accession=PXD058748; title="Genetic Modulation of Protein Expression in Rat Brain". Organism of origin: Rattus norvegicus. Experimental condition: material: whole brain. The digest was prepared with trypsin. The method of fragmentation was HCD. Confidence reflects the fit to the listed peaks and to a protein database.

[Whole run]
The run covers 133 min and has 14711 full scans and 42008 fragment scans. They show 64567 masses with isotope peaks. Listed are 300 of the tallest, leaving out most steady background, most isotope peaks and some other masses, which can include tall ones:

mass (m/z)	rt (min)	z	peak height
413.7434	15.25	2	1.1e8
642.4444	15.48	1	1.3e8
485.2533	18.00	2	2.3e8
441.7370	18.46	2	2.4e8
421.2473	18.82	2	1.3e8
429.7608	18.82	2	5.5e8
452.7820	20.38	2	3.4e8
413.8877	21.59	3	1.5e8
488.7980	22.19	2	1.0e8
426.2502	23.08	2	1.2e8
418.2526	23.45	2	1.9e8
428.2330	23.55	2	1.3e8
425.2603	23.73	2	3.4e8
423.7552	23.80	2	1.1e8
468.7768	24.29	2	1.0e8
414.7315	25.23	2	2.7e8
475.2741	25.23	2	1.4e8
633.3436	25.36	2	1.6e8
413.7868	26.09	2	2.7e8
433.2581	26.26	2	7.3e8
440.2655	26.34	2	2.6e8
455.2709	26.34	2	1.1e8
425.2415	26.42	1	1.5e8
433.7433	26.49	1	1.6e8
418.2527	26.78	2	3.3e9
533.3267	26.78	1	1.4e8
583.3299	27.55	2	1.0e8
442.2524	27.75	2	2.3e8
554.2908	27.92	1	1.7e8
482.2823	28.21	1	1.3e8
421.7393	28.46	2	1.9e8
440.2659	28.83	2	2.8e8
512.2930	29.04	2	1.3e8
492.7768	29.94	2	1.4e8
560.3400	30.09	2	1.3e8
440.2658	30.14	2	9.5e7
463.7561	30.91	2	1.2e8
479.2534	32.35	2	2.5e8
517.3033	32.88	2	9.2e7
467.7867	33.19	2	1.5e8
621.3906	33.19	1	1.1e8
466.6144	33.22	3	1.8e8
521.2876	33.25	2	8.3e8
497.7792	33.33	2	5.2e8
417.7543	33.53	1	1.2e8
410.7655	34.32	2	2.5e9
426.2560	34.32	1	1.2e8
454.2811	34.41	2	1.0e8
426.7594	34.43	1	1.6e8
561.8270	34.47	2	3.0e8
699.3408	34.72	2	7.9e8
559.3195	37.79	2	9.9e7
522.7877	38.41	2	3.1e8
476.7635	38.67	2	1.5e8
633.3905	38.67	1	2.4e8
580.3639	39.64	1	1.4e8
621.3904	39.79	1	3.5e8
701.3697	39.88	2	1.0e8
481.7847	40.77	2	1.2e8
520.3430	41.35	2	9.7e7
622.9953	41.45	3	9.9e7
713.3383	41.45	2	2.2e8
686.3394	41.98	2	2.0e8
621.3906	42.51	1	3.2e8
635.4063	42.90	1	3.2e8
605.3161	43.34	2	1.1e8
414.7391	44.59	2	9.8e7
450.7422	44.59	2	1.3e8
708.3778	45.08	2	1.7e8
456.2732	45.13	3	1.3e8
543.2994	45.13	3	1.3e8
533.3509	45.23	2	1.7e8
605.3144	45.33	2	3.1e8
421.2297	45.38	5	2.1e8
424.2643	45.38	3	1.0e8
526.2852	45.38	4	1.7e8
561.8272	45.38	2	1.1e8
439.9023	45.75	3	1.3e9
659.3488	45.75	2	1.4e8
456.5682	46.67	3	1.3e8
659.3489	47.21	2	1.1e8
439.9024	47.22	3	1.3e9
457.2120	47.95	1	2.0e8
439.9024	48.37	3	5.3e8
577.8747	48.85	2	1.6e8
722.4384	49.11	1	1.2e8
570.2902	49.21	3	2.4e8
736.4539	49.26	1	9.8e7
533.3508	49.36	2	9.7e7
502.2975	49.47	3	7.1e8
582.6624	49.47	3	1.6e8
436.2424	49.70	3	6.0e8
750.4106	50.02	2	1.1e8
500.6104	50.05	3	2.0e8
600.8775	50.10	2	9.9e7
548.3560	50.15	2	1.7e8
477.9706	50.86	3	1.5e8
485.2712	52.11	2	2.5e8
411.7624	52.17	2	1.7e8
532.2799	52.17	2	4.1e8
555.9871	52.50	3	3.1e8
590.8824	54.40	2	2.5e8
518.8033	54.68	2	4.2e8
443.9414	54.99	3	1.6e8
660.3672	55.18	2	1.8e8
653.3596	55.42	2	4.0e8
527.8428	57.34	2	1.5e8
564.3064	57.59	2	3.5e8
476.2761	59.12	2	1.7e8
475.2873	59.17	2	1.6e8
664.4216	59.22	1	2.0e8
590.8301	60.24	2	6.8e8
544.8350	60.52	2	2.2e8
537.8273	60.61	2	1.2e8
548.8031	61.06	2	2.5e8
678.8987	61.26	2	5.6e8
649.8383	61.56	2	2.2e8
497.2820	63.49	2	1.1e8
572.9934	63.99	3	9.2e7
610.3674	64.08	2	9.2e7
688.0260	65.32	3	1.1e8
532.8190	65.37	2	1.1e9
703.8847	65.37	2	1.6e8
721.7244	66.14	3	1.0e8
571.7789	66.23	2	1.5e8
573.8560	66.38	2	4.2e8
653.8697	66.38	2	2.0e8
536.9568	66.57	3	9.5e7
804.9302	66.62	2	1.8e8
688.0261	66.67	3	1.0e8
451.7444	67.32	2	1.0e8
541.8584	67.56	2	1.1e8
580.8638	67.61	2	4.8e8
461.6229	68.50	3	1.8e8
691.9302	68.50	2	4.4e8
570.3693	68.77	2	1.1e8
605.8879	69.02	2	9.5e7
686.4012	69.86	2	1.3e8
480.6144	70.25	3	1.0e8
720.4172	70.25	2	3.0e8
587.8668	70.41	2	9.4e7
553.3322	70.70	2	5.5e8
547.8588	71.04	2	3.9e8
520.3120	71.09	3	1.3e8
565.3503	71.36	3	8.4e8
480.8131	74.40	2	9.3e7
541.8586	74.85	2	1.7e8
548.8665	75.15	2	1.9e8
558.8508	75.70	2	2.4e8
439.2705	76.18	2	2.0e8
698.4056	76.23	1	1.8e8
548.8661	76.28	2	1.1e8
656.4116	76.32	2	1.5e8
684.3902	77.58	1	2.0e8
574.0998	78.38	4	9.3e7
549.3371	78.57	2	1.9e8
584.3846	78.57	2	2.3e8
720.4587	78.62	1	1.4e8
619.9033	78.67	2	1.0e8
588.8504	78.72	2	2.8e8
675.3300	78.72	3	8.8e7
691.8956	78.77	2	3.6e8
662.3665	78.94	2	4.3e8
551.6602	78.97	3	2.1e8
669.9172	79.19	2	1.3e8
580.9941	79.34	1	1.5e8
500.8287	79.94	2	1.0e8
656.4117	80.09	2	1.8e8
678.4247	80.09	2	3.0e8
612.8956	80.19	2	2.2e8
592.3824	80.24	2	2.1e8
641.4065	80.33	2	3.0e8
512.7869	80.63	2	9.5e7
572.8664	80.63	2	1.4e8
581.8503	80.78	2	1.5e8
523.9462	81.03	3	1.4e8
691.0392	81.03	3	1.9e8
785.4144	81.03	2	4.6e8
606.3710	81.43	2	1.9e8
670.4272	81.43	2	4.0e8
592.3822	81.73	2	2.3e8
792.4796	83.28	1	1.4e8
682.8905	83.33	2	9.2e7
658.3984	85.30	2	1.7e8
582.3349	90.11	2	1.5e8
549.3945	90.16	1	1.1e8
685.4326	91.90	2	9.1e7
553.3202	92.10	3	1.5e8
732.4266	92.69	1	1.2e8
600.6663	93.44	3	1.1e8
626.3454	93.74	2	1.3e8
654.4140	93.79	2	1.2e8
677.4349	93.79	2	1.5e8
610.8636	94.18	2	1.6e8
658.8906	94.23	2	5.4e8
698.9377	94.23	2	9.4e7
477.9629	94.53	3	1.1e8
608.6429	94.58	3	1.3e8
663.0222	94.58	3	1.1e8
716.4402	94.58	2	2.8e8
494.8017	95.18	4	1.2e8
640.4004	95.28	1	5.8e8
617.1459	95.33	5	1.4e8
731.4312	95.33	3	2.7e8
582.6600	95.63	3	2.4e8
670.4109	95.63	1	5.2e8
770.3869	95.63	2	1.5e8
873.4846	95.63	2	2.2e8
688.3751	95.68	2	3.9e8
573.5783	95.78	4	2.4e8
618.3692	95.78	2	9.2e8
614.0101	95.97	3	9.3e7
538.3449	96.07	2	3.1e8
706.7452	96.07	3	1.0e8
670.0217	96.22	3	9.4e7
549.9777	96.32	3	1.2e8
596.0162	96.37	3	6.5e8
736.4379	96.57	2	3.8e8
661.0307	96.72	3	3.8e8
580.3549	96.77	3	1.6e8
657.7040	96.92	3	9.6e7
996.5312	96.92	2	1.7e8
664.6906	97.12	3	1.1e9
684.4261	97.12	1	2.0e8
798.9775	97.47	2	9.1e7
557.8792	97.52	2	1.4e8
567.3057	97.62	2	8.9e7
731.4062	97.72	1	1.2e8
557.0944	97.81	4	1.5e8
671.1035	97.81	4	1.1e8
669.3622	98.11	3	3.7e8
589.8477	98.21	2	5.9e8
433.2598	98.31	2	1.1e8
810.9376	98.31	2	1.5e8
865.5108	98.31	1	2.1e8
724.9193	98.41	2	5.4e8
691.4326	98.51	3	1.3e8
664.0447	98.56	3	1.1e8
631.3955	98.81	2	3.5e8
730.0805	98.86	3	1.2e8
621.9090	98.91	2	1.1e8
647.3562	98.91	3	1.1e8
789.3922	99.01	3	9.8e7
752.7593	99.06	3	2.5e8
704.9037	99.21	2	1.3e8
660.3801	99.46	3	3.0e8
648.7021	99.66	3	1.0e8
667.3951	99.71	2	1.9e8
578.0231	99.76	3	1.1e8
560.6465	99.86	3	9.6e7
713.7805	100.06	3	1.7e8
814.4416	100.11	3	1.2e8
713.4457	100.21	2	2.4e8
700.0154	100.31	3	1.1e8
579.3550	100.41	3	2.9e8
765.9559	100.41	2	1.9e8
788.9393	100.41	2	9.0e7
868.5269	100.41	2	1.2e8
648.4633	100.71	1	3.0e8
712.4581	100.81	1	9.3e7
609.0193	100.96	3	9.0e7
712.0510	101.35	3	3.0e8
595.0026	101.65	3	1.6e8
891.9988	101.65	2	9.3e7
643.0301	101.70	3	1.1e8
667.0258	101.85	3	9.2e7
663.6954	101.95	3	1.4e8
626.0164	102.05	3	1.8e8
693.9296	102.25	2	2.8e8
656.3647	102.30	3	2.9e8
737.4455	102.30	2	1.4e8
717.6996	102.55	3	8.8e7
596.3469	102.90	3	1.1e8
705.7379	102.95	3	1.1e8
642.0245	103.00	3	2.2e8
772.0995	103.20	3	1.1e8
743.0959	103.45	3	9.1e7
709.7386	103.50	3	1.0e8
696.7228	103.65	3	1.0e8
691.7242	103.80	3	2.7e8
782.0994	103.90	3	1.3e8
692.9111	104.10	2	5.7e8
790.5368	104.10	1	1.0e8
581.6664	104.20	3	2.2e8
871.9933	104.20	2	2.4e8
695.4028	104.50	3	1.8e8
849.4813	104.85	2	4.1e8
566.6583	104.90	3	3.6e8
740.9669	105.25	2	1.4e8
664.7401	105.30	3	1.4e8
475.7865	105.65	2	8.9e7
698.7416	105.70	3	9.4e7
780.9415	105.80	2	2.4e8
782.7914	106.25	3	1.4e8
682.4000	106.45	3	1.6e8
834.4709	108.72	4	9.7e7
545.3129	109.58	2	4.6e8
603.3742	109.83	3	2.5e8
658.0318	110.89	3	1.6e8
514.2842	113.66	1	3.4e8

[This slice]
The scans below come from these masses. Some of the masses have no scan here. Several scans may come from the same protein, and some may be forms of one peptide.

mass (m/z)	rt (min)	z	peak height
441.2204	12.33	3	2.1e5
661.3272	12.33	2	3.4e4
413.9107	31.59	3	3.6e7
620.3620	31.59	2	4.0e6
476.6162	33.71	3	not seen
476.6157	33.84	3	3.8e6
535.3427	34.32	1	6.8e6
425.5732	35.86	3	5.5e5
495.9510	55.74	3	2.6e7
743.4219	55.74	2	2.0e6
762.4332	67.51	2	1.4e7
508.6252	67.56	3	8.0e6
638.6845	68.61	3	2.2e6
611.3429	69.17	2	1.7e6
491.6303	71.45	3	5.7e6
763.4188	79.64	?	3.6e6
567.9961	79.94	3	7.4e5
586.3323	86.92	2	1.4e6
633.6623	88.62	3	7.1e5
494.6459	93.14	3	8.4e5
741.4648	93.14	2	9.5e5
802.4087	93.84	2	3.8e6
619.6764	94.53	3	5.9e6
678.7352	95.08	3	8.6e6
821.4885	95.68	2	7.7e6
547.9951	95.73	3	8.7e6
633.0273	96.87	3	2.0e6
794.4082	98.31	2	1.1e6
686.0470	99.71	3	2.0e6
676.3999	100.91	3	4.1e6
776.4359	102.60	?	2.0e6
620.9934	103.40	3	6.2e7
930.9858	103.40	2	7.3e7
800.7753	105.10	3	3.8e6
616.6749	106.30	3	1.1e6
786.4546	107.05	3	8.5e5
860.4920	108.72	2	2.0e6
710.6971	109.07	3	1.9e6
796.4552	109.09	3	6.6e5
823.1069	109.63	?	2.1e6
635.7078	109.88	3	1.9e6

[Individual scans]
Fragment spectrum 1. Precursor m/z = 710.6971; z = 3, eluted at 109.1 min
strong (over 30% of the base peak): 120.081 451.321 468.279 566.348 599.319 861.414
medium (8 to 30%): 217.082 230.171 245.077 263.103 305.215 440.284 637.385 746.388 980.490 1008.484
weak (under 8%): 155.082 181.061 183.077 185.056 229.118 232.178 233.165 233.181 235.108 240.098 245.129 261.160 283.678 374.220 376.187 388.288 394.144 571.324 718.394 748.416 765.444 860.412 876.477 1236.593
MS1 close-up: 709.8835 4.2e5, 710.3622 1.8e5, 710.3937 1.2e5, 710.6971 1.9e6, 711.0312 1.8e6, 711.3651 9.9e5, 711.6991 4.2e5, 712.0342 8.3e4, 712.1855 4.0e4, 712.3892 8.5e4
Proposed sequence: (tmtpro)-YMFDFLDEQADK(tmtpro)
Chance of being right: 99%
Source protein: Plexin-A4 (Plxna4, D3ZES7)
Peaks accounted for: 120.08 [immonium F]; 217.08 [internal DE-CO]; 229.12 [internal LD]; 233.17 [internal FL-CO]; 235.11 [internal FD-CO]; 245.08 [internal DE]; 261.16 [internal FL]; 263.10 [internal FD]; 283.68 [y2++]; 305.22 [cleaved tag]; 374.22 [y4-H2O++]; 376.19 [internal DFL]; 394.14 [internal MFD]; 440.28 [a1]; 451.32 [y1]; 468.28 [b1]; 566.35 [y2]; 571.32 [a2]; 599.32 [b2]; 637.39 [y3]; 718.39 [a3]; 746.39 [b3]; 748.42 [y4-NH3]; 765.44 [y4]; 861.41 [b4]; 876.48 [y5-H2O]; 980.49 [a5]; 1008.48 [b5]; 1236.59 [b7]

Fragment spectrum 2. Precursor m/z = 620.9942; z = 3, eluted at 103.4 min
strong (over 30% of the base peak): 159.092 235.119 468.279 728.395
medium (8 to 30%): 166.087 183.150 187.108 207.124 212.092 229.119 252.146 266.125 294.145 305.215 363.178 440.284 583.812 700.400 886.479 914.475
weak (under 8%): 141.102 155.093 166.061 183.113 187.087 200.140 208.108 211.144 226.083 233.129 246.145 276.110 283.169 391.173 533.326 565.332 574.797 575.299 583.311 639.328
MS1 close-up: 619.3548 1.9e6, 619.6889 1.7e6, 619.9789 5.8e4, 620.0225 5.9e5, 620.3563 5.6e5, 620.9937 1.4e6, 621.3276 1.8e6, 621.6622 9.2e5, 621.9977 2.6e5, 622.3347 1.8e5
Proposed sequence: (tmtpro)-YPYWPHQPIENL
Chance of being right: 99%
Source protein: ATP synthase peripheral stalk subunit d, mitochondrial (Atp5pd, P31399)
Peaks accounted for: 159.09 [immonium W]; 183.15 [internal PI-CO]; 207.12 [internal PH-CO]; 211.14 [internal PI]; 229.12 [y2-NH3]; 235.12 [internal PH]; 246.15 [y2]; 266.13 [internal HQ]; 305.22 [cleaved tag]; 363.18 [internal PHQ]; 440.28 [a1]; 468.28 [b1]; 565.33 [b2]; 574.80 [b6++]; 575.30 [b6++ isotope]; 700.40 [a3]; 728.40 [b3]; 886.48 [a4]; 914.48 [b4]

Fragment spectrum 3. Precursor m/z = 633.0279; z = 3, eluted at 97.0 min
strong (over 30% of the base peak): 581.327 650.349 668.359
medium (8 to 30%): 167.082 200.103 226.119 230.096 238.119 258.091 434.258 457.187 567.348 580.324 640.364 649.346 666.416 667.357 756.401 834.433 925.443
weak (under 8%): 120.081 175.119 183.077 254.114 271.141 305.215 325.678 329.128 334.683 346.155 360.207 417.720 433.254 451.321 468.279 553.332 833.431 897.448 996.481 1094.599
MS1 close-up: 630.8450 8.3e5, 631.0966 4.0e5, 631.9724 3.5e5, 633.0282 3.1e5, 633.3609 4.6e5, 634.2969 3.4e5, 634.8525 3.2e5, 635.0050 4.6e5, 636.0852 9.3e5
Proposed sequence: (tmtpro)-YVVHPQIPALNADR
Chance of being right: 90%
Source protein: Mitochondrial ribosomal protein S30 (Mrps30, A0A8I6AUY4)
Peaks accounted for: 175.12 [y1]; 238.12 [y4++]; 305.22 [cleaved tag]; 468.28 [b1]; 567.35 [b2]; 666.42 [b3]; 756.40 [y7]; 1094.60 [y10]

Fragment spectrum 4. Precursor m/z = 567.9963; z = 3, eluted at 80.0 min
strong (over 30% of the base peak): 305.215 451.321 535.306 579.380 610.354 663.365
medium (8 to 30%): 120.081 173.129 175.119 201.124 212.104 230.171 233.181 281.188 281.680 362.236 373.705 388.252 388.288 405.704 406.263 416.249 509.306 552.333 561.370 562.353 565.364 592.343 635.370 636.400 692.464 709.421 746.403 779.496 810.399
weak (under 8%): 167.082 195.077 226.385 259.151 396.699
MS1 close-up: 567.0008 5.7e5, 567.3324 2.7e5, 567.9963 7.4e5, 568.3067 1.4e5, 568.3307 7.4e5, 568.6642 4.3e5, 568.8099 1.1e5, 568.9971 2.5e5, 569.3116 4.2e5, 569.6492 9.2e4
Proposed sequence: (tmtpro)-TEQM(ox)ISIQK(tmtpro)
Chance of being right: 99%
Source protein: Ephexin-1 (Ngef, Q5BKC9)
Peaks accounted for: 173.13 [internal IS-CO]; 201.12 [internal IS]; 281.68 [y2-NH3++]; 305.22 [cleaved tag]; 406.26 [b1]; 451.32 [y1]; 535.31 [b2]; 561.37 [y2-H2O]; 562.35 [y2-NH3]; 579.38 [y2]; 635.37 [a3]; 663.37 [b3]; 692.46 [y3]; 746.40 [b4-CH4SO]; 779.50 [y4]; 810.40 [b4]

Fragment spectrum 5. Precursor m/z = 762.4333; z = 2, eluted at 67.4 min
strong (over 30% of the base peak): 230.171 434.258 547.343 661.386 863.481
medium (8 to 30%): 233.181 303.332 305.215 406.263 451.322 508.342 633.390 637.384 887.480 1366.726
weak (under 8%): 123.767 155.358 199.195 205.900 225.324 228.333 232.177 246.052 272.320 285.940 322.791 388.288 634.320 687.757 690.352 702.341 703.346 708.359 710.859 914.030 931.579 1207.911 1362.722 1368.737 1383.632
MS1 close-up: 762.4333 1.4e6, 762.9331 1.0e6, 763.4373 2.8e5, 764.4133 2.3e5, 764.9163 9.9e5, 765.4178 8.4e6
Proposed sequence: (tmtpro)-ELNPEEGK(tmtpro)
Chance of being right: 99%
Source protein: Microtubule-actin cross-linking factor 1 (Macf1, D3ZHV2)
Peaks accounted for: 305.22 [cleaved tag]; 406.26 [a1]; 434.26 [b1]; 451.32 [y1]; 508.34 [y2]; 547.34 [b2]; 633.39 [a3]; 637.38 [y3]; 661.39 [b3]; 863.48 [y5]; 887.48 [b5]

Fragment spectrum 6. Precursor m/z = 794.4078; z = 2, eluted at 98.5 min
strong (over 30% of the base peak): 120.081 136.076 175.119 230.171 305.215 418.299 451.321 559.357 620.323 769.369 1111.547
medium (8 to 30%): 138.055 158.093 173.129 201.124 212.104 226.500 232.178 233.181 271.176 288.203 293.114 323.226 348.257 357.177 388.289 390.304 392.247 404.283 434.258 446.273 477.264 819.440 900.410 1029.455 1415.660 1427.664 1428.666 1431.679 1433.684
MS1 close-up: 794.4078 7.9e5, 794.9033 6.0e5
Proposed sequence: (tmtpro)-GDYEMEIASLR
Chance of being right: 99%
Source protein: Coiled-coil domain containing 136 (Ccdc136, D4AAR7)
Peaks accounted for: 136.08 [immonium Y]; 158.09 [y1-NH3]; 175.12 [y1]; 271.18 [y2-NH3]; 288.20 [y2]; 305.22 [cleaved tag]; 446.27 [y4]; 477.26 [b2]; 559.36 [y5]; 769.37 [b4]; 819.44 [y7]; 900.41 [b5]; 1029.46 [b6]; 1111.55 [y9]

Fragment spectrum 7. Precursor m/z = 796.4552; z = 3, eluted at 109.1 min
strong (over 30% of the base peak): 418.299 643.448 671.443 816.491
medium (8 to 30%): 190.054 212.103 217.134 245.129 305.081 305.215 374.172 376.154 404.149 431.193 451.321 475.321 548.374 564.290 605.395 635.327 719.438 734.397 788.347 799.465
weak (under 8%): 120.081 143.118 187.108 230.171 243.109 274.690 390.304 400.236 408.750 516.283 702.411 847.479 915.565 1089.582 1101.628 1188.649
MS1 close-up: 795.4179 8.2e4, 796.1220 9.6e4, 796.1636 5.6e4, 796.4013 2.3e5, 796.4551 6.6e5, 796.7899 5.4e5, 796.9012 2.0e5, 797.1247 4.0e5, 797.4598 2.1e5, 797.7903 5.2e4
Proposed sequence: (tmtpro)-LGPVPFEGLEDIPNGPK(tmtpro)
Chance of being right: 99%
Source protein: Melanoma-associated antigen E1 (Magee1, A1A5P9)
Peaks accounted for: 120.08 [immonium F]; 212.10 [internal PN]; 217.13 [internal PF-CO]; 245.13 [internal PF]; 274.69 [y2++]; 305.22 [cleaved tag]; 374.17 [internal PFE]; 390.30 [a1]; 400.24 [y5-NH3++]; 408.75 [y5++]; 418.30 [b1]; 431.19 [internal PFEG]; 451.32 [y1]; 475.32 [b2]; 548.37 [y2]; 605.40 [y3]; 643.45 [a4]; 671.44 [b4]; 702.41 [y4-NH3]; 719.44 [y4]; 799.47 [y5-NH3]; 816.49 [y5]; 915.57 [b6]; 1101.63 [b8]

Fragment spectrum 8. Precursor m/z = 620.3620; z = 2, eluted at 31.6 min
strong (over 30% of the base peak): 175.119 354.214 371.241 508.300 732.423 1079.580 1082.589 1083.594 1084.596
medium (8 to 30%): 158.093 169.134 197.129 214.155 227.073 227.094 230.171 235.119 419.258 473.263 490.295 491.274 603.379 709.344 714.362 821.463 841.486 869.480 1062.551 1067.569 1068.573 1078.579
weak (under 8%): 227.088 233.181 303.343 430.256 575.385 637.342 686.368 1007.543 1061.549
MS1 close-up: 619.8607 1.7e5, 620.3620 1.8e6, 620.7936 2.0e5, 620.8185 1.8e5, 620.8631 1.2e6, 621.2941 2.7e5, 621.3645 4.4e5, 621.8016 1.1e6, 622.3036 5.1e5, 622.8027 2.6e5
Proposed sequence: (tmtpro)-NAIEHPVR
Chance of being right: 99%
Source protein: Transmembrane 9 superfamily member 2 (Tm9sf2, Q66HG5)
Peaks accounted for: 158.09 [y1-NH3]; 169.13 [internal PV-CO]; 175.12 [y1]; 197.13 [internal PV]; 235.12 [internal HP]; 354.21 [y3-NH3]; 371.24 [y3]; 419.26 [b1]; 490.30 [b2]; 491.27 [y4-NH3]; 508.30 [y4]; 575.39 [a3]; 603.38 [b3]; 637.34 [y5]; 732.42 [b4]; 821.46 [y7]; 841.49 [a5]; 869.48 [b5]

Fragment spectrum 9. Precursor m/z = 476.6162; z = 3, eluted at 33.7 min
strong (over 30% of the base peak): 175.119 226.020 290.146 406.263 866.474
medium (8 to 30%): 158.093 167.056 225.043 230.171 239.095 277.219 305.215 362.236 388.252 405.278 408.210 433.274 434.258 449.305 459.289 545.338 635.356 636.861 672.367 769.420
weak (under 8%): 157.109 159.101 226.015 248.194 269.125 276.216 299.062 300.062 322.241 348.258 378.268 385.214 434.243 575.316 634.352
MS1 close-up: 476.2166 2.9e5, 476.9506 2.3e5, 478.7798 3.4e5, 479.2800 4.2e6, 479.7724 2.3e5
Proposed sequence: (tmtpro)-TRPPPTVAER
Chance of being right: 99%
Source protein: BTB/POZ domain-containing protein 17 (Btbd17, A6HKJ0)
Peaks accounted for: 157.11 [y1-H2O]; 158.09 [y1-NH3]; 175.12 [y1]; 305.22 [cleaved tag]; 378.27 [a1]; 385.21 [y7++]; 406.26 [b1]; 545.34 [b2-NH3]; 575.32 [y5]; 672.37 [y6]; 769.42 [y7]; 866.47 [y8]

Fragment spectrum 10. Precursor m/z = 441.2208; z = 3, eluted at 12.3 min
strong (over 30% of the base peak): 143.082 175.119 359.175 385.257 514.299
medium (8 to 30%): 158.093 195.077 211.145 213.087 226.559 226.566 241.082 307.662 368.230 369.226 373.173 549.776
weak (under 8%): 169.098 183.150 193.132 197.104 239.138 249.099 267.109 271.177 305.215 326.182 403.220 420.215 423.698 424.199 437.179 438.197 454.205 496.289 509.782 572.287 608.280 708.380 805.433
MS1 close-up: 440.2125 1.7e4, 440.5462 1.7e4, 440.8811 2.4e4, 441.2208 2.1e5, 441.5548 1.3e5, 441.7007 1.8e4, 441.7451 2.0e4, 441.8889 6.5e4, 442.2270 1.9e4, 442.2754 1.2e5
Proposed sequence: (ac)-M(ox)NGRPGHEPLR
Chance of being right: 99%
Source protein: NADH dehydrogenase [ubiquinone] 1 subunit C2 (Ndufc2, A6I691)
Peaks accounted for: 158.09 [y1-NH3]; 175.12 [y1]; 183.15 [internal PL-CO]; 193.13 [y3++]; 211.15 [internal PL]; 249.10 [internal HE-H2O]; 267.11 [internal HE]; 271.18 [y2-NH3]; 326.18 [y5++]; 368.23 [y3-NH3]; 385.26 [y3]; 403.22 [y7++]; 496.29 [y4-H2O]; 509.78 [y9++]; 514.30 [y4]; 708.38 [y6]; 805.43 [y7]

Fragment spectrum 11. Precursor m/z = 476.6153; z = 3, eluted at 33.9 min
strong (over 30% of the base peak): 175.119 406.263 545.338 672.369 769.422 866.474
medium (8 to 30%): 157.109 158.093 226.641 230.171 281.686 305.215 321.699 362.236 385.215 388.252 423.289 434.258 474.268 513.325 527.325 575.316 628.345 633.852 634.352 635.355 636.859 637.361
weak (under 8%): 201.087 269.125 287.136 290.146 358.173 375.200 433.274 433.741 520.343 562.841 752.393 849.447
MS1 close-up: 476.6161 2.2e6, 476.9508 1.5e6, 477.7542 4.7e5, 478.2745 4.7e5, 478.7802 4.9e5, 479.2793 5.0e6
Same precursor as scan 9 and at about the same time. Shared peaks include that scan's b1, y1, y5, y6, y7, y7++ and y8.
Proposed sequence: (tmtpro)-TRPPPTVAER
Chance of being right: 99%
Source protein: BTB/POZ domain-containing protein 17 (Btbd17, A6HKJ0)
Peaks accounted for: 157.11 [y1-H2O]; 158.09 [y1-NH3]; 175.12 [y1]; 201.09 [internal AE]; 281.69 [b2++]; 287.14 [y2-NH3]; 305.22 [cleaved tag]; 321.70 [b3-NH3++]; 358.17 [y3-NH3]; 375.20 [y3]; 385.22 [y7++]; 406.26 [b1]; 433.74 [y8++]; 474.27 [y4]; 527.33 [b7++]; 545.34 [b2-NH3]; 562.84 [b8++]; 575.32 [y5]; 672.37 [y6]; 752.39 [y7-NH3]; 769.42 [y7]; 849.45 [y8-NH3]; 866.47 [y8]

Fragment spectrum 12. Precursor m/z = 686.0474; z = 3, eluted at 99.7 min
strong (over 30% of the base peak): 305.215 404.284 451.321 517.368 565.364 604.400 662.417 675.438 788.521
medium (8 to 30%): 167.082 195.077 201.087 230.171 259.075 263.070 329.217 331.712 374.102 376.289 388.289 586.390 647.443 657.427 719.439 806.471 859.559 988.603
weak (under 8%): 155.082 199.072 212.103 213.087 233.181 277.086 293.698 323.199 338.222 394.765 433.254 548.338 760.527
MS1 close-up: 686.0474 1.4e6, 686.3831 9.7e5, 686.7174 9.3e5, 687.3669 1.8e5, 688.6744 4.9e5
Proposed sequence: (tmtpro)-VISALAEM(ox)DSGPNK(tmtpro)
Chance of being right: 99%
Source protein: Kinesin-like protein KIF1A (Kif1a, F1M4A4)
Peaks accounted for: 155.08 [internal GP]; 201.09 [internal AE]; 212.10 [internal PN]; 259.08 [internal EM(ox)-H2O]; 263.07 [internal M(ox)D]; 277.09 [internal EM(ox)]; 305.22 [cleaved tag]; 323.20 [y3-NH3++]; 331.71 [y3++]; 376.29 [a1]; 404.28 [b1]; 451.32 [y1]; 517.37 [b2]; 548.34 [y2-NH3]; 565.36 [y2]; 586.39 [b3-H2O]; 604.40 [b3]; 647.44 [a4]; 657.43 [b4-H2O]; 662.42 [y3]; 675.44 [b4]; 719.44 [y4]; 760.53 [a5]; 788.52 [b5]; 806.47 [y5]; 859.56 [b6]; 988.60 [b7]

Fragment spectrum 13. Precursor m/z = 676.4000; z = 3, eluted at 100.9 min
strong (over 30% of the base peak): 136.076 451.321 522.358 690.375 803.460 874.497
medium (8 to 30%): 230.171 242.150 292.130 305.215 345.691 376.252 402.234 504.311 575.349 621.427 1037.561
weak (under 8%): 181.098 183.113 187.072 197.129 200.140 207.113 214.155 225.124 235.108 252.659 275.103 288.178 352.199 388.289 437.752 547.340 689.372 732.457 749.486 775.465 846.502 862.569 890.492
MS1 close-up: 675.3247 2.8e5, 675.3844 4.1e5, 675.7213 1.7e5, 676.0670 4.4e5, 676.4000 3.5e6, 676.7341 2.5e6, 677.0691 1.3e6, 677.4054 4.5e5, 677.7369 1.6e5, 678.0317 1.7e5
Proposed sequence: (tmtpro)-AQADLAYQLQVAK(tmtpro)
Chance of being right: 99%
Source protein: Flotillin-1 (Flot1, Q9Z1E1)
Peaks accounted for: 136.08 [immonium Y]; 187.07 [internal AD]; 207.11 [internal AY-CO]; 214.16 [internal QL-CO]; 235.11 [internal AY]; 242.15 [internal QL]; 292.13 [internal YQ]; 305.22 [cleaved tag]; 376.25 [b1]; 451.32 [y1]; 504.31 [b2]; 522.36 [y2]; 575.35 [b3]; 621.43 [y3]; 690.38 [b4]; 732.46 [y4-NH3]; 749.49 [y4]; 775.47 [a5]; 803.46 [b5]; 846.50 [a6]; 862.57 [y5]; 874.50 [b6]; 1037.56 [b7]

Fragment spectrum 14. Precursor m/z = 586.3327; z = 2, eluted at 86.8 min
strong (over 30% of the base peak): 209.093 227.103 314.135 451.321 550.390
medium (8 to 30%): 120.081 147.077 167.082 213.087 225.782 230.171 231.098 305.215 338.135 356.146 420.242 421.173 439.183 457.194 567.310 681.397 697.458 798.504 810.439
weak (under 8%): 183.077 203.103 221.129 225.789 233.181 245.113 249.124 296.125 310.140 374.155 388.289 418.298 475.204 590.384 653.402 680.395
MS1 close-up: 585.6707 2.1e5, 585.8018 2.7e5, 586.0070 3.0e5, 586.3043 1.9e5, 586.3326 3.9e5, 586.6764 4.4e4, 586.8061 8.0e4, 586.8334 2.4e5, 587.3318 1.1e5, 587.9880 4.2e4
Proposed sequence: (ac)-TTETFVK(tmtpro)
Chance of being right: 99%
Source protein: SOSS complex subunit B1 (Nabp2, Q3SWT1)
Peaks accounted for: 120.08 [immonium F]; 203.10 [internal TE-CO]; 213.09 [internal TE-H2O]; 221.13 [internal TF-CO]; 227.10 [b2-H2O]; 231.10 [internal TE]; 245.11 [b2]; 249.12 [internal TF]; 305.22 [cleaved tag]; 356.15 [b3-H2O]; 374.16 [b3]; 451.32 [y1]; 457.19 [b4-H2O]; 475.20 [b4]; 550.39 [y2]; 697.46 [y3]; 798.50 [y4]

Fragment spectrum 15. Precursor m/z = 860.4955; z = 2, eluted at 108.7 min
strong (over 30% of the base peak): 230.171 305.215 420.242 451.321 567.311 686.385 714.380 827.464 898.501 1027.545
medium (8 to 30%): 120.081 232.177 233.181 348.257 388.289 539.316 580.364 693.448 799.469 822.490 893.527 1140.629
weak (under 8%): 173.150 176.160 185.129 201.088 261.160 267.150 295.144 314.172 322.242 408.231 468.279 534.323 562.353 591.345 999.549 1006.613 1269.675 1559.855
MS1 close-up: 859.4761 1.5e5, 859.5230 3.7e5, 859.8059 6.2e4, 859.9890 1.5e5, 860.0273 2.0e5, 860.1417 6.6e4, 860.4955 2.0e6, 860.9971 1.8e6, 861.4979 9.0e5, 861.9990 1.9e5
Proposed sequence: (tmtpro)-DFFLAELEK(tmtpro)
Chance of being right: 99%
Source protein: Kalirin (Kalrn, P97924)
Peaks accounted for: 120.08 [immonium F]; 185.13 [internal LA]; 201.09 [internal AE]; 261.16 [internal FL]; 267.15 [internal FF-CO]; 295.14 [internal FF]; 305.22 [cleaved tag]; 314.17 [internal LAE]; 408.23 [internal FFL]; 420.24 [b1]; 451.32 [y1]; 539.32 [a2]; 562.35 [y2-H2O]; 567.31 [b2]; 580.36 [y2]; 686.39 [a3]; 693.45 [y3]; 714.38 [b3]; 799.47 [a4]; 822.49 [y4]; 827.46 [b4]; 893.53 [y5]; 898.50 [b5]; 999.55 [a6]; 1006.61 [y6]; 1027.55 [b6]; 1140.63 [b7]; 1269.68 [b8]

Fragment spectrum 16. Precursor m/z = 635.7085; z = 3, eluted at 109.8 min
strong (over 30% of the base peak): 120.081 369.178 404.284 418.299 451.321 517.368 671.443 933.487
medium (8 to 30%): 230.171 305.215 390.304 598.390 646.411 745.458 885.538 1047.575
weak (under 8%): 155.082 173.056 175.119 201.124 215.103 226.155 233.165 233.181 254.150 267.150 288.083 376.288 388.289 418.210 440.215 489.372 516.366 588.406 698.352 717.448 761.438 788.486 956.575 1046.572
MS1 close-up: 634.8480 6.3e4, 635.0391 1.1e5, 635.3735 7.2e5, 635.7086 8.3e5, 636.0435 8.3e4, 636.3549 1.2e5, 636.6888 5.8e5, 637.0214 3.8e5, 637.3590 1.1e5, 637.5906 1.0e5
Proposed sequence: (tmtpro)-LVPGNVDPMLNK(tmtpro)
Chance of being right: 20%
Alternatives: (tmtpro)-LTPSRPSPLPHRSR [15%]
More than one peptide fits the precursor and some of the fragments.
Source protein: CMP-N-acetylneuraminate-beta-galactosamide-alpha-2,3-sialyltransferase 1 (St3gal1, Q6H8N0), if the peptide is right
Peaks accounted for (top candidate): 254.15 [internal VPG]; 305.22 [cleaved tag]; 390.30 [a1]; 418.30 [b1]; 451.32 [y1]; 489.37 [a2]; 517.37 [b2]; 671.44 [b4]

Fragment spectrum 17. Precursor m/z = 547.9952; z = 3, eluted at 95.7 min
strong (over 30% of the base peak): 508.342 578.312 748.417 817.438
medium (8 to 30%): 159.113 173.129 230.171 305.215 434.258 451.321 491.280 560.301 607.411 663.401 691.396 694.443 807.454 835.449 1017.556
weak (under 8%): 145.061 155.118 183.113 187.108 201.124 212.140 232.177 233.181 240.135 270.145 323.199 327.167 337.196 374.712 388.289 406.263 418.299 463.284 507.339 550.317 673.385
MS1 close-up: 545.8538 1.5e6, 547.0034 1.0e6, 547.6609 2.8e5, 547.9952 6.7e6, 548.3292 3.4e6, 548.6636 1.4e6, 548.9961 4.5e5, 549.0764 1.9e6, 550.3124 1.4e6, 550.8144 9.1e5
Proposed sequence: (tmtpro)-EGSLGSLSVGK(tmtpro)
Chance of being right: 99%
Source protein: Coiled-coil domain containing 136 (Ccdc136, D4AAR7)
Peaks accounted for: 145.06 [internal GS]; 159.11 [internal SV-CO]; 173.13 [internal SL-CO]; 183.11 [internal SL-H2O]; 187.11 [internal SV]; 201.12 [internal SL]; 305.22 [cleaved tag]; 406.26 [a1]; 434.26 [b1]; 451.32 [y1]; 463.28 [a2]; 491.28 [b2]; 508.34 [y2]; 550.32 [a3]; 560.30 [b3-H2O]; 578.31 [b3]; 607.41 [y3]; 663.40 [a4]; 673.39 [b4-H2O]; 691.40 [b4]; 694.44 [y4]; 748.42 [b5]; 807.45 [a6]; 817.44 [b6-H2O]; 835.45 [b6]; 1017.56 [b8-H2O]

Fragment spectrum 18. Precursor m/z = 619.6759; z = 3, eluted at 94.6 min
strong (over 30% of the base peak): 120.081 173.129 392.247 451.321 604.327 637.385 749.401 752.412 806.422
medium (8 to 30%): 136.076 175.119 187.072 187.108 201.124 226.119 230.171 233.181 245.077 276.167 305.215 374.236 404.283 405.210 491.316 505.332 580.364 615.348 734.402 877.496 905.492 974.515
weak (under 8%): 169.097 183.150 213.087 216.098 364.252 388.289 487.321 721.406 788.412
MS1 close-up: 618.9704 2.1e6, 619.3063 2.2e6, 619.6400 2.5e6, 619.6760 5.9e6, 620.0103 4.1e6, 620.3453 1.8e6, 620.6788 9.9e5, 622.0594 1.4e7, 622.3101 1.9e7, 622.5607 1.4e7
Proposed sequence: (tmtpro)-SLDEGVSIDGEK(tmtpro)
Chance of being right: 99%
Source protein: Voltage-dependent R-type calcium channel subunit alpha-1E (Cacna1e, Q07652)
Peaks accounted for: 169.10 [internal VS-H2O]; 173.13 [internal SI-CO]; 187.07 [internal EG]; 187.11 [internal VS]; 201.12 [internal SI]; 245.08 [internal DE]; 305.22 [cleaved tag]; 364.25 [a1]; 392.25 [b1]; 451.32 [y1]; 487.32 [b2-H2O]; 505.33 [b2]; 580.36 [y2]; 637.39 [y3]; 721.41 [a4]; 734.40 [y4-H2O]; 749.40 [b4]; 752.41 [y4]; 788.41 [b5-H2O]; 806.42 [b5]; 877.50 [a6]; 905.49 [b6]; 974.52 [b7-H2O]

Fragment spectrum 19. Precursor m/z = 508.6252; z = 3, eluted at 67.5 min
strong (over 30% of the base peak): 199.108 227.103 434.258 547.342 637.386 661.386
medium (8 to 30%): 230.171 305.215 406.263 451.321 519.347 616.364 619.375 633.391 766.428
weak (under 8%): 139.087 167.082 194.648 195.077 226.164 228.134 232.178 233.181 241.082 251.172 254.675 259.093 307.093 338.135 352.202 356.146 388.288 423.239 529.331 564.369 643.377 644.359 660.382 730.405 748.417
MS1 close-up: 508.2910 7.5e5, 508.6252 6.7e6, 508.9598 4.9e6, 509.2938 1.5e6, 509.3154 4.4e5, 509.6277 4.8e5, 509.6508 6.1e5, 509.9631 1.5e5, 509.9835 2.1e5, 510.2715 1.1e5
The same neutral mass as scan 5, at another charge and at about the same time. Recurring here: that scan's b1, b2, b3, y1 and y3.
Proposed sequence: (tmtpro)-ELNPEEGK(tmtpro)
Chance of being right: 99%
Source protein: Microtubule-actin cross-linking factor 1 (Macf1, D3ZHV2)
Peaks accounted for: 199.11 [internal PE-CO]; 226.16 [y1++]; 227.10 [internal PE]; 228.13 [internal LN]; 241.08 [internal EE-H2O]; 254.68 [y2++]; 259.09 [internal EE]; 305.22 [cleaved tag]; 338.14 [internal PEE-H2O]; 356.15 [internal PEE]; 406.26 [a1]; 423.24 [y5-H2O++]; 434.26 [b1]; 451.32 [y1]; 519.35 [a2]; 529.33 [b2-H2O]; 547.34 [b2]; 619.38 [y3-H2O]; 633.39 [a3]; 637.39 [y3]; 643.38 [b3-H2O]; 644.36 [b3-NH3]; 661.39 [b3]; 748.42 [y4-H2O]; 766.43 [y4]

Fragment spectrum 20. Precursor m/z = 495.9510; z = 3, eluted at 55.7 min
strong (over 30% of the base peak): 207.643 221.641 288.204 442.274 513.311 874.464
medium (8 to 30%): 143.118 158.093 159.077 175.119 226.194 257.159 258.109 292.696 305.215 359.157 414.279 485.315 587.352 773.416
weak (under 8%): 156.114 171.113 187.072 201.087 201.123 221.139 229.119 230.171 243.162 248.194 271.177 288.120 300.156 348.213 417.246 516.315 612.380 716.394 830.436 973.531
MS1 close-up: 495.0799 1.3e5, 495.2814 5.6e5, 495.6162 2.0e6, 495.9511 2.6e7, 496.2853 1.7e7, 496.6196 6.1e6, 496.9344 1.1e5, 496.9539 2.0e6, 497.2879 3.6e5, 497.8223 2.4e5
Proposed sequence: (tmtpro)-HAVTGEAVELR
Chance of being right: 99%
Source protein: Prostamide/prostaglandin F synthase (Prxl2b, D3ZVR7)
Peaks accounted for: 143.12 [internal AV-CO]; 158.09 [y1-NH3]; 159.08 [internal TG]; 171.11 [internal AV]; 175.12 [y1]; 187.07 [internal GE]; 201.09 [internal EA]; 201.12 [internal VT]; 221.64 [b1++]; 229.12 [internal VE]; 257.16 [b2++]; 258.11 [internal GEA]; 271.18 [y2-NH3]; 288.12 [internal TGE]; 288.20 [y2]; 300.16 [internal EAV]; 305.22 [cleaved tag]; 348.21 [b4-H2O++]; 359.16 [internal TGEA]; 414.28 [a1]; 417.25 [y3]; 442.27 [b1]; 485.32 [a2]; 513.31 [b2]; 516.32 [y4]; 587.35 [y5]; 612.38 [b3]; 716.39 [y6]; 773.42 [y7]; 874.46 [y8]; 973.53 [y9]

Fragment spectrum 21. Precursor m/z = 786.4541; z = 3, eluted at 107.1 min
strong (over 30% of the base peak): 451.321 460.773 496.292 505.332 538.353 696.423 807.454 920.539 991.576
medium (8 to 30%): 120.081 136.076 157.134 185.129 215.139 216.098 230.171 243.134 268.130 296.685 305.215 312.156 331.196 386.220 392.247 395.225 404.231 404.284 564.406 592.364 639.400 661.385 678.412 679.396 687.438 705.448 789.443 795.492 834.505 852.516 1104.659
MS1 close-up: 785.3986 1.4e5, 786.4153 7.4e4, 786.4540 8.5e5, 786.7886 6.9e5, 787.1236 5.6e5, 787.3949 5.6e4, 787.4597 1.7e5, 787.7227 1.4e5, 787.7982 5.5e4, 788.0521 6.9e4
Proposed sequence: (tmtpro)-SLSSQLALELDTVGTSK(tmtpro)
Chance of being right: 99%
Source protein: Protein SON (Son, F1MAQ7)
Peaks accounted for: 157.13 [internal LA-CO]; 185.13 [internal LA]; 215.14 [internal LE-CO]; 216.10 [internal SQ]; 243.13 [internal LE]; 305.22 [cleaved tag]; 392.25 [b1]; 451.32 [y1]; 505.33 [b2]; 538.35 [y2]; 592.36 [b3]; 639.40 [y3]; 661.39 [b4-H2O]; 678.41 [y4-H2O]; 679.40 [b4]; 696.42 [y4]; 789.44 [b5-H2O]; 795.49 [y5]; 807.45 [b5]; 920.54 [b6]; 991.58 [b7]; 1104.66 [b8]

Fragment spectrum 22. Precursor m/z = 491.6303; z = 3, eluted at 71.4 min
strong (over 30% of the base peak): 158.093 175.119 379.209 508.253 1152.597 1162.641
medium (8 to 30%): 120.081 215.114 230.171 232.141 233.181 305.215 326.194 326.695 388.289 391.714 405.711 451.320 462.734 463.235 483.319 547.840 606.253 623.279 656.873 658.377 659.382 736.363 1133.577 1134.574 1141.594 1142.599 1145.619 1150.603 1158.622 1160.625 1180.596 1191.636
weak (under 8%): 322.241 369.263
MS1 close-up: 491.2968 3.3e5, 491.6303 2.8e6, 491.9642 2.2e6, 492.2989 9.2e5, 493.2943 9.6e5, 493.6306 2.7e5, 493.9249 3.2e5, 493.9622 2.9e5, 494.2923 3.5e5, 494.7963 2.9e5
Proposed sequence: (tmtpro)-K(tmtpro)LDEFGR
Chance of being right: 99%
Source protein: Sarcoplasmic/endoplasmic reticulum calcium ATPase 3 (Atp2a3, P18596)
Peaks accounted for: 120.08 [immonium F]; 158.09 [y1-NH3]; 175.12 [y1]; 215.11 [y2-NH3]; 232.14 [y2]; 305.22 [cleaved tag]; 369.26 [b1++]; 379.21 [y3]; 483.32 [b3++]; 508.25 [y4]; 547.84 [b4++]; 606.25 [y5-NH3]; 623.28 [y5]; 736.36 [y6]

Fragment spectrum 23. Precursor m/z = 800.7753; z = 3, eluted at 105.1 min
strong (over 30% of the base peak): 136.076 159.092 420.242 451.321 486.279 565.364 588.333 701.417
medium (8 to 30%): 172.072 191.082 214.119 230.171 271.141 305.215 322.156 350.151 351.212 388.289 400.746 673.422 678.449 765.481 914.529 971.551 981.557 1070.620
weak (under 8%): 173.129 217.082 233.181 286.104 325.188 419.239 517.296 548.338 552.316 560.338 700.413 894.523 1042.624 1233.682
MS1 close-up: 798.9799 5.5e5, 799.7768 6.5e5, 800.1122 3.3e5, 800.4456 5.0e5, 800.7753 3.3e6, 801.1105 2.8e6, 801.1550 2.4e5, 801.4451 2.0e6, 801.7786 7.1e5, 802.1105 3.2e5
Proposed sequence: (tmtpro)-DPAIVNGVYWSESLNK(tmtpro)
Chance of being right: 99%
Source protein: Voltage-dependent calcium channel subunit alpha-2/delta-3 (Cacna2d3, Q8CFG5)
Peaks accounted for: 136.08 [immonium Y]; 159.09 [immonium W]; 172.07 [internal NG]; 214.12 [internal VN]; 217.08 [internal SE]; 271.14 [internal VNG]; 305.22 [cleaved tag]; 322.16 [internal YW-CO]; 350.15 [internal YW]; 420.24 [b1]; 451.32 [y1]; 517.30 [b2]; 548.34 [y2-NH3]; 552.32 [internal PAIVNG]; 560.34 [a3]; 565.36 [y2]; 588.33 [b3]; 673.42 [a4]; 678.45 [y3]; 701.42 [b4]; 765.48 [y4]; 894.52 [y5]; 914.53 [b6]; 971.55 [b7]; 981.56 [y6]; 1042.62 [a8]; 1070.62 [b8]; 1233.68 [b9]

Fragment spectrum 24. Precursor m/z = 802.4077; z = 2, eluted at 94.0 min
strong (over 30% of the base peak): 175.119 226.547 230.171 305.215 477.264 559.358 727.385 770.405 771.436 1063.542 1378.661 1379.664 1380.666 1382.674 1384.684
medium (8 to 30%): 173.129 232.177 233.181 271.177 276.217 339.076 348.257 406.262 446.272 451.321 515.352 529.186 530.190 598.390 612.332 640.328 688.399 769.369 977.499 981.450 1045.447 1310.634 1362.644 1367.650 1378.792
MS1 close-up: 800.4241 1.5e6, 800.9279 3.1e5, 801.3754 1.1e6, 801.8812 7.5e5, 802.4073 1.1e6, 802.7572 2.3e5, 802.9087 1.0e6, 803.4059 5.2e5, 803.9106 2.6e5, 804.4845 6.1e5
Relative to scan 6, this peptide measures about 16.00 Da heavier. Shared peaks include scan 6's b2, b4, y1, y4 and y5. Moved by the same mass: that scan's b6 to 1045.45.
Proposed sequence: (tmtpro)-GDYEM(ox)EIASLR
Chance of being right: 99%
Source protein: Coiled-coil domain containing 136 (Ccdc136, D4AAR7)
Peaks accounted for: 175.12 [y1]; 271.18 [y2-NH3]; 305.22 [cleaved tag]; 446.27 [y4]; 477.26 [b2]; 559.36 [y5]; 612.33 [a3]; 640.33 [b3]; 688.40 [y6]; 769.37 [b4]; 770.41 [p-CH4SO++]; 771.44 [y7-CH4SO]; 981.45 [b6-CH4SO]; 1045.45 [b6]; 1063.54 [y9-CH4SO]

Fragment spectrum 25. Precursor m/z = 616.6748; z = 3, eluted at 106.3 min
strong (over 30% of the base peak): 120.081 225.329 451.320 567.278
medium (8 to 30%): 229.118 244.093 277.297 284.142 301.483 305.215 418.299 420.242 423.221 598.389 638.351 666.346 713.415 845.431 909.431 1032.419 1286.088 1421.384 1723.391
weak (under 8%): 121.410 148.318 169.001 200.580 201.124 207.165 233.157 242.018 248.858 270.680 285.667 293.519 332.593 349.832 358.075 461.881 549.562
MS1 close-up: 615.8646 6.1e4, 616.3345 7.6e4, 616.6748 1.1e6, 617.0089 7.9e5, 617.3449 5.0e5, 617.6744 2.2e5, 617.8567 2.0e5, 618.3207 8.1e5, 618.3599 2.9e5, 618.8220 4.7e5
Proposed sequence: (tmtpro)-DM(ox)VQDLLDFK(tmtpro)
Chance of being right: 99%
Source protein: Cullin-4A (Cul4a, B2RYJ3)
Peaks accounted for: 120.08 [immonium F]; 305.22 [cleaved tag]; 420.24 [b1]; 451.32 [y1]; 567.28 [b2]; 598.39 [y2]; 638.35 [a3]; 666.35 [b3]; 713.42 [y3]; 845.43 [b5-CH4SO]; 909.43 [b5]

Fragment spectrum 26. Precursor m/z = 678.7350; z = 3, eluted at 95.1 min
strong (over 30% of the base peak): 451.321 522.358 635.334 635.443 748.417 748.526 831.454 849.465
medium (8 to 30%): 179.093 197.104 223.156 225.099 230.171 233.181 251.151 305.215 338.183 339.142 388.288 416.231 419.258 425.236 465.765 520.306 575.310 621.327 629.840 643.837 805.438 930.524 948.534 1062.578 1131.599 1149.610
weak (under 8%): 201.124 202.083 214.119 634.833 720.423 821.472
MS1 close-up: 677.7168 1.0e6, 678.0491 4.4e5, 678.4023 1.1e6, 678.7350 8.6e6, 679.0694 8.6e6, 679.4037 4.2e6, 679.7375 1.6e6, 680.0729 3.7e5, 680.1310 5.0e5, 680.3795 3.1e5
Proposed sequence: (tmtpro)-NTDLTVNSHLIAK(tmtpro)
Chance of being right: 99%
Source protein: Protein SON (Son, F1MAQ7)
Peaks accounted for: 197.10 [internal SH-CO]; 201.12 [internal TV]; 202.08 [internal NS]; 214.12 [internal VN]; 223.16 [internal HL-CO]; 225.10 [internal SH]; 251.15 [internal HL]; 305.22 [cleaved tag]; 338.18 [internal SHL]; 339.14 [internal NSH]; 419.26 [b1]; 451.32 [y1]; 520.31 [b2]; 522.36 [y2]; 634.83 [b9-H2O++]; 635.33 [b3]; 635.44 [y3]; 643.84 [b9++]; 720.42 [a4]; 748.42 [b4]; 748.53 [y4]; 821.47 [a5]; 831.45 [b5-H2O]; 849.47 [b5]; 930.52 [b6-H2O]; 948.53 [b6]; 1062.58 [b7]; 1131.60 [b8-H2O]; 1149.61 [b8]

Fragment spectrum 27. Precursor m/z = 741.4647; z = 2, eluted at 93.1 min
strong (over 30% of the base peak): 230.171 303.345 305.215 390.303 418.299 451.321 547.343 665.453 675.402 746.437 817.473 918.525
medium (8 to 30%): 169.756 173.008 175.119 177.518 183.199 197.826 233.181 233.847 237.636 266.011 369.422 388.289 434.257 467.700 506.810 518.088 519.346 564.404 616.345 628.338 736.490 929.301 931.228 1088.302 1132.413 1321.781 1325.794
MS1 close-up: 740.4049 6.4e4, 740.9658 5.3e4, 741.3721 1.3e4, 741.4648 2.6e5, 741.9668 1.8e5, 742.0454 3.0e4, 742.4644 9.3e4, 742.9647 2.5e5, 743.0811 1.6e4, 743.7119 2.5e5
Proposed sequence: (tmtpro)-LEQAATLK(tmtpro)
Chance of being right: 99%
Source protein: Adenylate cyclase type 1 (Adcy1, A0ABK0LB28)
Peaks accounted for: 305.22 [cleaved tag]; 390.30 [a1]; 418.30 [b1]; 451.32 [y1]; 519.35 [a2]; 547.34 [b2]; 564.40 [y2]; 665.45 [y3]; 675.40 [b3]; 736.49 [y4]; 746.44 [b4]; 817.47 [b5]; 918.53 [b6]

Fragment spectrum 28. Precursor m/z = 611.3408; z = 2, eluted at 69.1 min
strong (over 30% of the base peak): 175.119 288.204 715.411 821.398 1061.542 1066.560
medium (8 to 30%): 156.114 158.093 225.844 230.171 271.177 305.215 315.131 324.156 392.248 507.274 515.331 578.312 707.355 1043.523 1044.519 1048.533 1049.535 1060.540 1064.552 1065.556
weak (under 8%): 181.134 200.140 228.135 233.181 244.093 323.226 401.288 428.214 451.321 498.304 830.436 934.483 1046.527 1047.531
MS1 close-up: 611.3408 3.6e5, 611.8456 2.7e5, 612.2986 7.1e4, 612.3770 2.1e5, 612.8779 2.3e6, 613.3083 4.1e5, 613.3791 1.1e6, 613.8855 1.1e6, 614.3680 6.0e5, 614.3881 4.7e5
Proposed sequence: (tmtpro)-SDAENLLR
Chance of being right: 99%
Source protein: SH2 domain containing adaptor protein B (Shb, D3ZN31)
Peaks accounted for: 158.09 [y1-NH3]; 175.12 [y1]; 200.14 [internal NL-CO]; 228.14 [internal NL]; 244.09 [internal EN]; 271.18 [y2-NH3]; 288.20 [y2]; 305.22 [cleaved tag]; 315.13 [internal AEN]; 392.25 [b1]; 401.29 [y3]; 428.21 [internal AENL]; 498.30 [y4-NH3]; 507.27 [b2]; 515.33 [y4]; 578.31 [b3]; 707.36 [b4]; 715.41 [y6]; 821.40 [b5]; 830.44 [y7]; 934.48 [b6]

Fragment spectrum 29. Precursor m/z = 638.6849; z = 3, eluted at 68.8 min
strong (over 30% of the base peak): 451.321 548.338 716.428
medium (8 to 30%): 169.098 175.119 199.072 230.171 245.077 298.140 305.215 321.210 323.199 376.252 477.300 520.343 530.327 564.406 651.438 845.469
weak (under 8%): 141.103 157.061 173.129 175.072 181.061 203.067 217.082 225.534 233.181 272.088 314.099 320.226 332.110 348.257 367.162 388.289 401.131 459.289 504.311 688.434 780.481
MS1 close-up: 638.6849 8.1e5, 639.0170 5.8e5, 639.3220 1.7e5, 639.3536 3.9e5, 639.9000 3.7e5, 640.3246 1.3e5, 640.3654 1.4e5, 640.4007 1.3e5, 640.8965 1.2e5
Proposed sequence: (tmtpro)-ATAPAESSDESIK(tmtpro)
Chance of being right: 99%
Source protein: Kalirin (Kalrn, P97924)
Peaks accounted for: 141.10 [internal AP-CO]; 157.06 [internal SS-H2O]; 169.10 [internal AP]; 175.07 [internal SS]; 199.07 [internal ES-H2O]; 203.07 [internal SD]; 217.08 [internal ES]; 245.08 [internal DE]; 298.14 [internal PAE]; 305.22 [cleaved tag]; 314.10 [internal SDE-H2O]; 332.11 [internal SDE]; 348.26 [a1]; 376.25 [b1]; 451.32 [y1]; 459.29 [b2-H2O]; 477.30 [b2]; 520.34 [a3]; 530.33 [b3-H2O]; 548.34 [b3]; 564.41 [y2]; 651.44 [y3]; 688.43 [a5]; 716.43 [b5]; 780.48 [y4]; 845.47 [b6]

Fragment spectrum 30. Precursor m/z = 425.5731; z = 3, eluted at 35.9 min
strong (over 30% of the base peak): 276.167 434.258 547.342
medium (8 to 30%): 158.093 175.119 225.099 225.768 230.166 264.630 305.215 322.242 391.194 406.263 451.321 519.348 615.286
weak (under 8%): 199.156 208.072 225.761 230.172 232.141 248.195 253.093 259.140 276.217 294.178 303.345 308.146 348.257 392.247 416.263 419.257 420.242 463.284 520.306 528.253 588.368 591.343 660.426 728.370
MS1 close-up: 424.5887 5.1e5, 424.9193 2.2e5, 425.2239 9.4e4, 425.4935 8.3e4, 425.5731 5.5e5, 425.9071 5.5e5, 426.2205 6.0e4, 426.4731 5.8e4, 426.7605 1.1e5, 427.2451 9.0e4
Proposed sequence: (tmtpro)-EIISHDTR
Chance of being right: 99%
Source protein: NADH-cytochrome b5 reductase 3 (Cyb5r3, P20070)
Peaks accounted for: 158.09 [y1-NH3]; 175.12 [y1]; 225.10 [internal SH]; 253.09 [internal HD]; 259.14 [y2-NH3]; 264.63 [y4++]; 276.17 [y2]; 305.22 [cleaved tag]; 308.15 [y5++]; 391.19 [y3]; 406.26 [a1]; 434.26 [b1]; 519.35 [a2]; 528.25 [y4]; 547.34 [b2]; 615.29 [y5]; 660.43 [b3]; 728.37 [y6]

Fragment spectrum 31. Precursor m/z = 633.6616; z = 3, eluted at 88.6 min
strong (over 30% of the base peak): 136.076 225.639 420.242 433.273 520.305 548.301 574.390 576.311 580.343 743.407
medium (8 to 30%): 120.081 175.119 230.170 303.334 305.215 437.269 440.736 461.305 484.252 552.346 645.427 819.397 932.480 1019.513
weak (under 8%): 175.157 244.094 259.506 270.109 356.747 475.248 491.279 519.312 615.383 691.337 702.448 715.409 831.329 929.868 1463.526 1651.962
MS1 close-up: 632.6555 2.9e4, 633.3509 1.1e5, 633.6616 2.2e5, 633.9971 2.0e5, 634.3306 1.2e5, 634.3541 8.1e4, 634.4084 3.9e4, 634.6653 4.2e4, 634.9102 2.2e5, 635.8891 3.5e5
Proposed sequence: (tmtpro)-QFYHSIQDLSGGSR
Chance of being right: 99%
Source protein: Serine/threonine-protein kinase A-Raf (Araf, P14056)
Peaks accounted for: 120.08 [immonium F]; 136.08 [immonium Y]; 175.12 [y1]; 244.09 [internal QD]; 305.22 [cleaved tag]; 433.27 [b1]; 440.74 [b4++]; 475.25 [b5-H2O++]; 484.25 [b5++]; 552.35 [a2]; 576.31 [y6]; 580.34 [b2]; 691.34 [y7]; 715.41 [a3]; 743.41 [b3]; 819.40 [y8]; 932.48 [y9]; 1019.51 [y10]

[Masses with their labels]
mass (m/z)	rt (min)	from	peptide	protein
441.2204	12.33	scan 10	(ac)-M(ox)NGRPGHEPLR	Ndufc2
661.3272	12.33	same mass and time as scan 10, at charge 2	(ac)-M(ox)NGRPGHEPLR	Ndufc2
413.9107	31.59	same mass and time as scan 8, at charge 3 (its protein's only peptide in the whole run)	(tmtpro)-NAIEHPVR	Tm9sf2 (rests on one peptide)
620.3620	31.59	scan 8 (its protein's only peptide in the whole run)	(tmtpro)-NAIEHPVR	Tm9sf2 (rests on one peptide)
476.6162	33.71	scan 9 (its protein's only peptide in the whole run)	(tmtpro)-TRPPPTVAER	Btbd17 (rests on one peptide)
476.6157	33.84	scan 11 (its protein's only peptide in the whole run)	(tmtpro)-TRPPPTVAER	Btbd17 (rests on one peptide)
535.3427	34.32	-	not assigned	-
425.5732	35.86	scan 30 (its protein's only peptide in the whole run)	(tmtpro)-EIISHDTR	Cyb5r3 (rests on one peptide)
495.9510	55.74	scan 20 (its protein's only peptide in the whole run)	(tmtpro)-HAVTGEAVELR	Prxl2b (rests on one peptide)
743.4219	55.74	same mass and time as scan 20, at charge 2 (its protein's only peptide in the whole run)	(tmtpro)-HAVTGEAVELR	Prxl2b (rests on one peptide)
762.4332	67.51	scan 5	(tmtpro)-ELNPEEGK(tmtpro)	Macf1
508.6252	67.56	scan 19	(tmtpro)-ELNPEEGK(tmtpro)	Macf1
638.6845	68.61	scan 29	(tmtpro)-ATAPAESSDESIK(tmtpro)	Kalrn
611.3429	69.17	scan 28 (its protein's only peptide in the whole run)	(tmtpro)-SDAENLLR	Shb (rests on one peptide)
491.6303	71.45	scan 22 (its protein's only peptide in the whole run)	(tmtpro)-K(tmtpro)LDEFGR	Atp2a3 (rests on one peptide)
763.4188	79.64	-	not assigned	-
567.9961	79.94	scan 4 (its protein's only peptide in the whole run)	(tmtpro)-TEQM(ox)ISIQK(tmtpro)	Ngef (rests on one peptide)
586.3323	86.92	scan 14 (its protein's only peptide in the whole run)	(ac)-TTETFVK(tmtpro)	Nabp2 (rests on one peptide)
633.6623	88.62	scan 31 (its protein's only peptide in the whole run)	(tmtpro)-QFYHSIQDLSGGSR	Araf (rests on one peptide)
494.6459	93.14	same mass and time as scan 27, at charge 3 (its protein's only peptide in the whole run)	(tmtpro)-LEQAATLK(tmtpro)	Adcy1 (rests on one peptide)
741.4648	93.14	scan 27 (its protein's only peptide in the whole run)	(tmtpro)-LEQAATLK(tmtpro)	Adcy1 (rests on one peptide)
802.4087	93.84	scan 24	(tmtpro)-GDYEM(ox)EIASLR	Ccdc136
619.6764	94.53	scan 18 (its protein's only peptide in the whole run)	(tmtpro)-SLDEGVSIDGEK(tmtpro)	Cacna1e (rests on one peptide)
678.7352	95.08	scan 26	(tmtpro)-NTDLTVNSHLIAK(tmtpro)	Son
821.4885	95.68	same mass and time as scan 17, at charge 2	(tmtpro)-EGSLGSLSVGK(tmtpro)	Ccdc136
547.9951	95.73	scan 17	(tmtpro)-EGSLGSLSVGK(tmtpro)	Ccdc136
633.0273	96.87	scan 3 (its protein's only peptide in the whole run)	(tmtpro)-YVVHPQIPALNADR	Mrps30 (rests on one peptide)
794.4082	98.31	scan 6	(tmtpro)-GDYEMEIASLR	Ccdc136
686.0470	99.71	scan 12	(tmtpro)-VISALAEM(ox)DSGPNK(tmtpro)	Kif1a
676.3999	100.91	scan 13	(tmtpro)-AQADLAYQLQVAK(tmtpro)	Flot1
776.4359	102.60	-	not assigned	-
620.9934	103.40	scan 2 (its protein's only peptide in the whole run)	(tmtpro)-YPYWPHQPIENL	Atp5pd (rests on one peptide)
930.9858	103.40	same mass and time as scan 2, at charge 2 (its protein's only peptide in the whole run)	(tmtpro)-YPYWPHQPIENL	Atp5pd (rests on one peptide)
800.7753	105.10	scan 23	(tmtpro)-DPAIVNGVYWSESLNK(tmtpro)	Cacna2d3
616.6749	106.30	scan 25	(tmtpro)-DM(ox)VQDLLDFK(tmtpro)	Cul4a
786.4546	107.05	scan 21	(tmtpro)-SLSSQLALELDTVGTSK(tmtpro)	Son
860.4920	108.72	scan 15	(tmtpro)-DFFLAELEK(tmtpro)	Kalrn
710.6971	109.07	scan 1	(tmtpro)-YMFDFLDEQADK(tmtpro)	Plxna4
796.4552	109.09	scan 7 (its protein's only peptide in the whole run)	(tmtpro)-LGPVPFEGLEDIPNGPK(tmtpro)	Magee1 (rests on one peptide)
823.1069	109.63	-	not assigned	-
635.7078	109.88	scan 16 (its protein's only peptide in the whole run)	(tmtpro)-LVPGNVDPMLNK(tmtpro) (only a guess)	St3gal1, if the peptide is right (rests on one peptide)

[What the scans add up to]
- Scans 6, 17 and 24: 2 peptides of Coiled-coil domain containing 136 (Ccdc136, D4AAR7). These scans cover residues 149-159 and 302-312 of its 1249 residues.
- Scans 15 and 29: 2 peptides of Kalirin (Kalrn, P97924). These scans cover residues 1960-1968 and 2359-2371 of its 2959 residues.
- Scans 21 and 26: 2 peptides of Protein SON (Son, F1MAQ7). These scans cover residues 1555-1567 and 1616-1632 of its 2446 residues.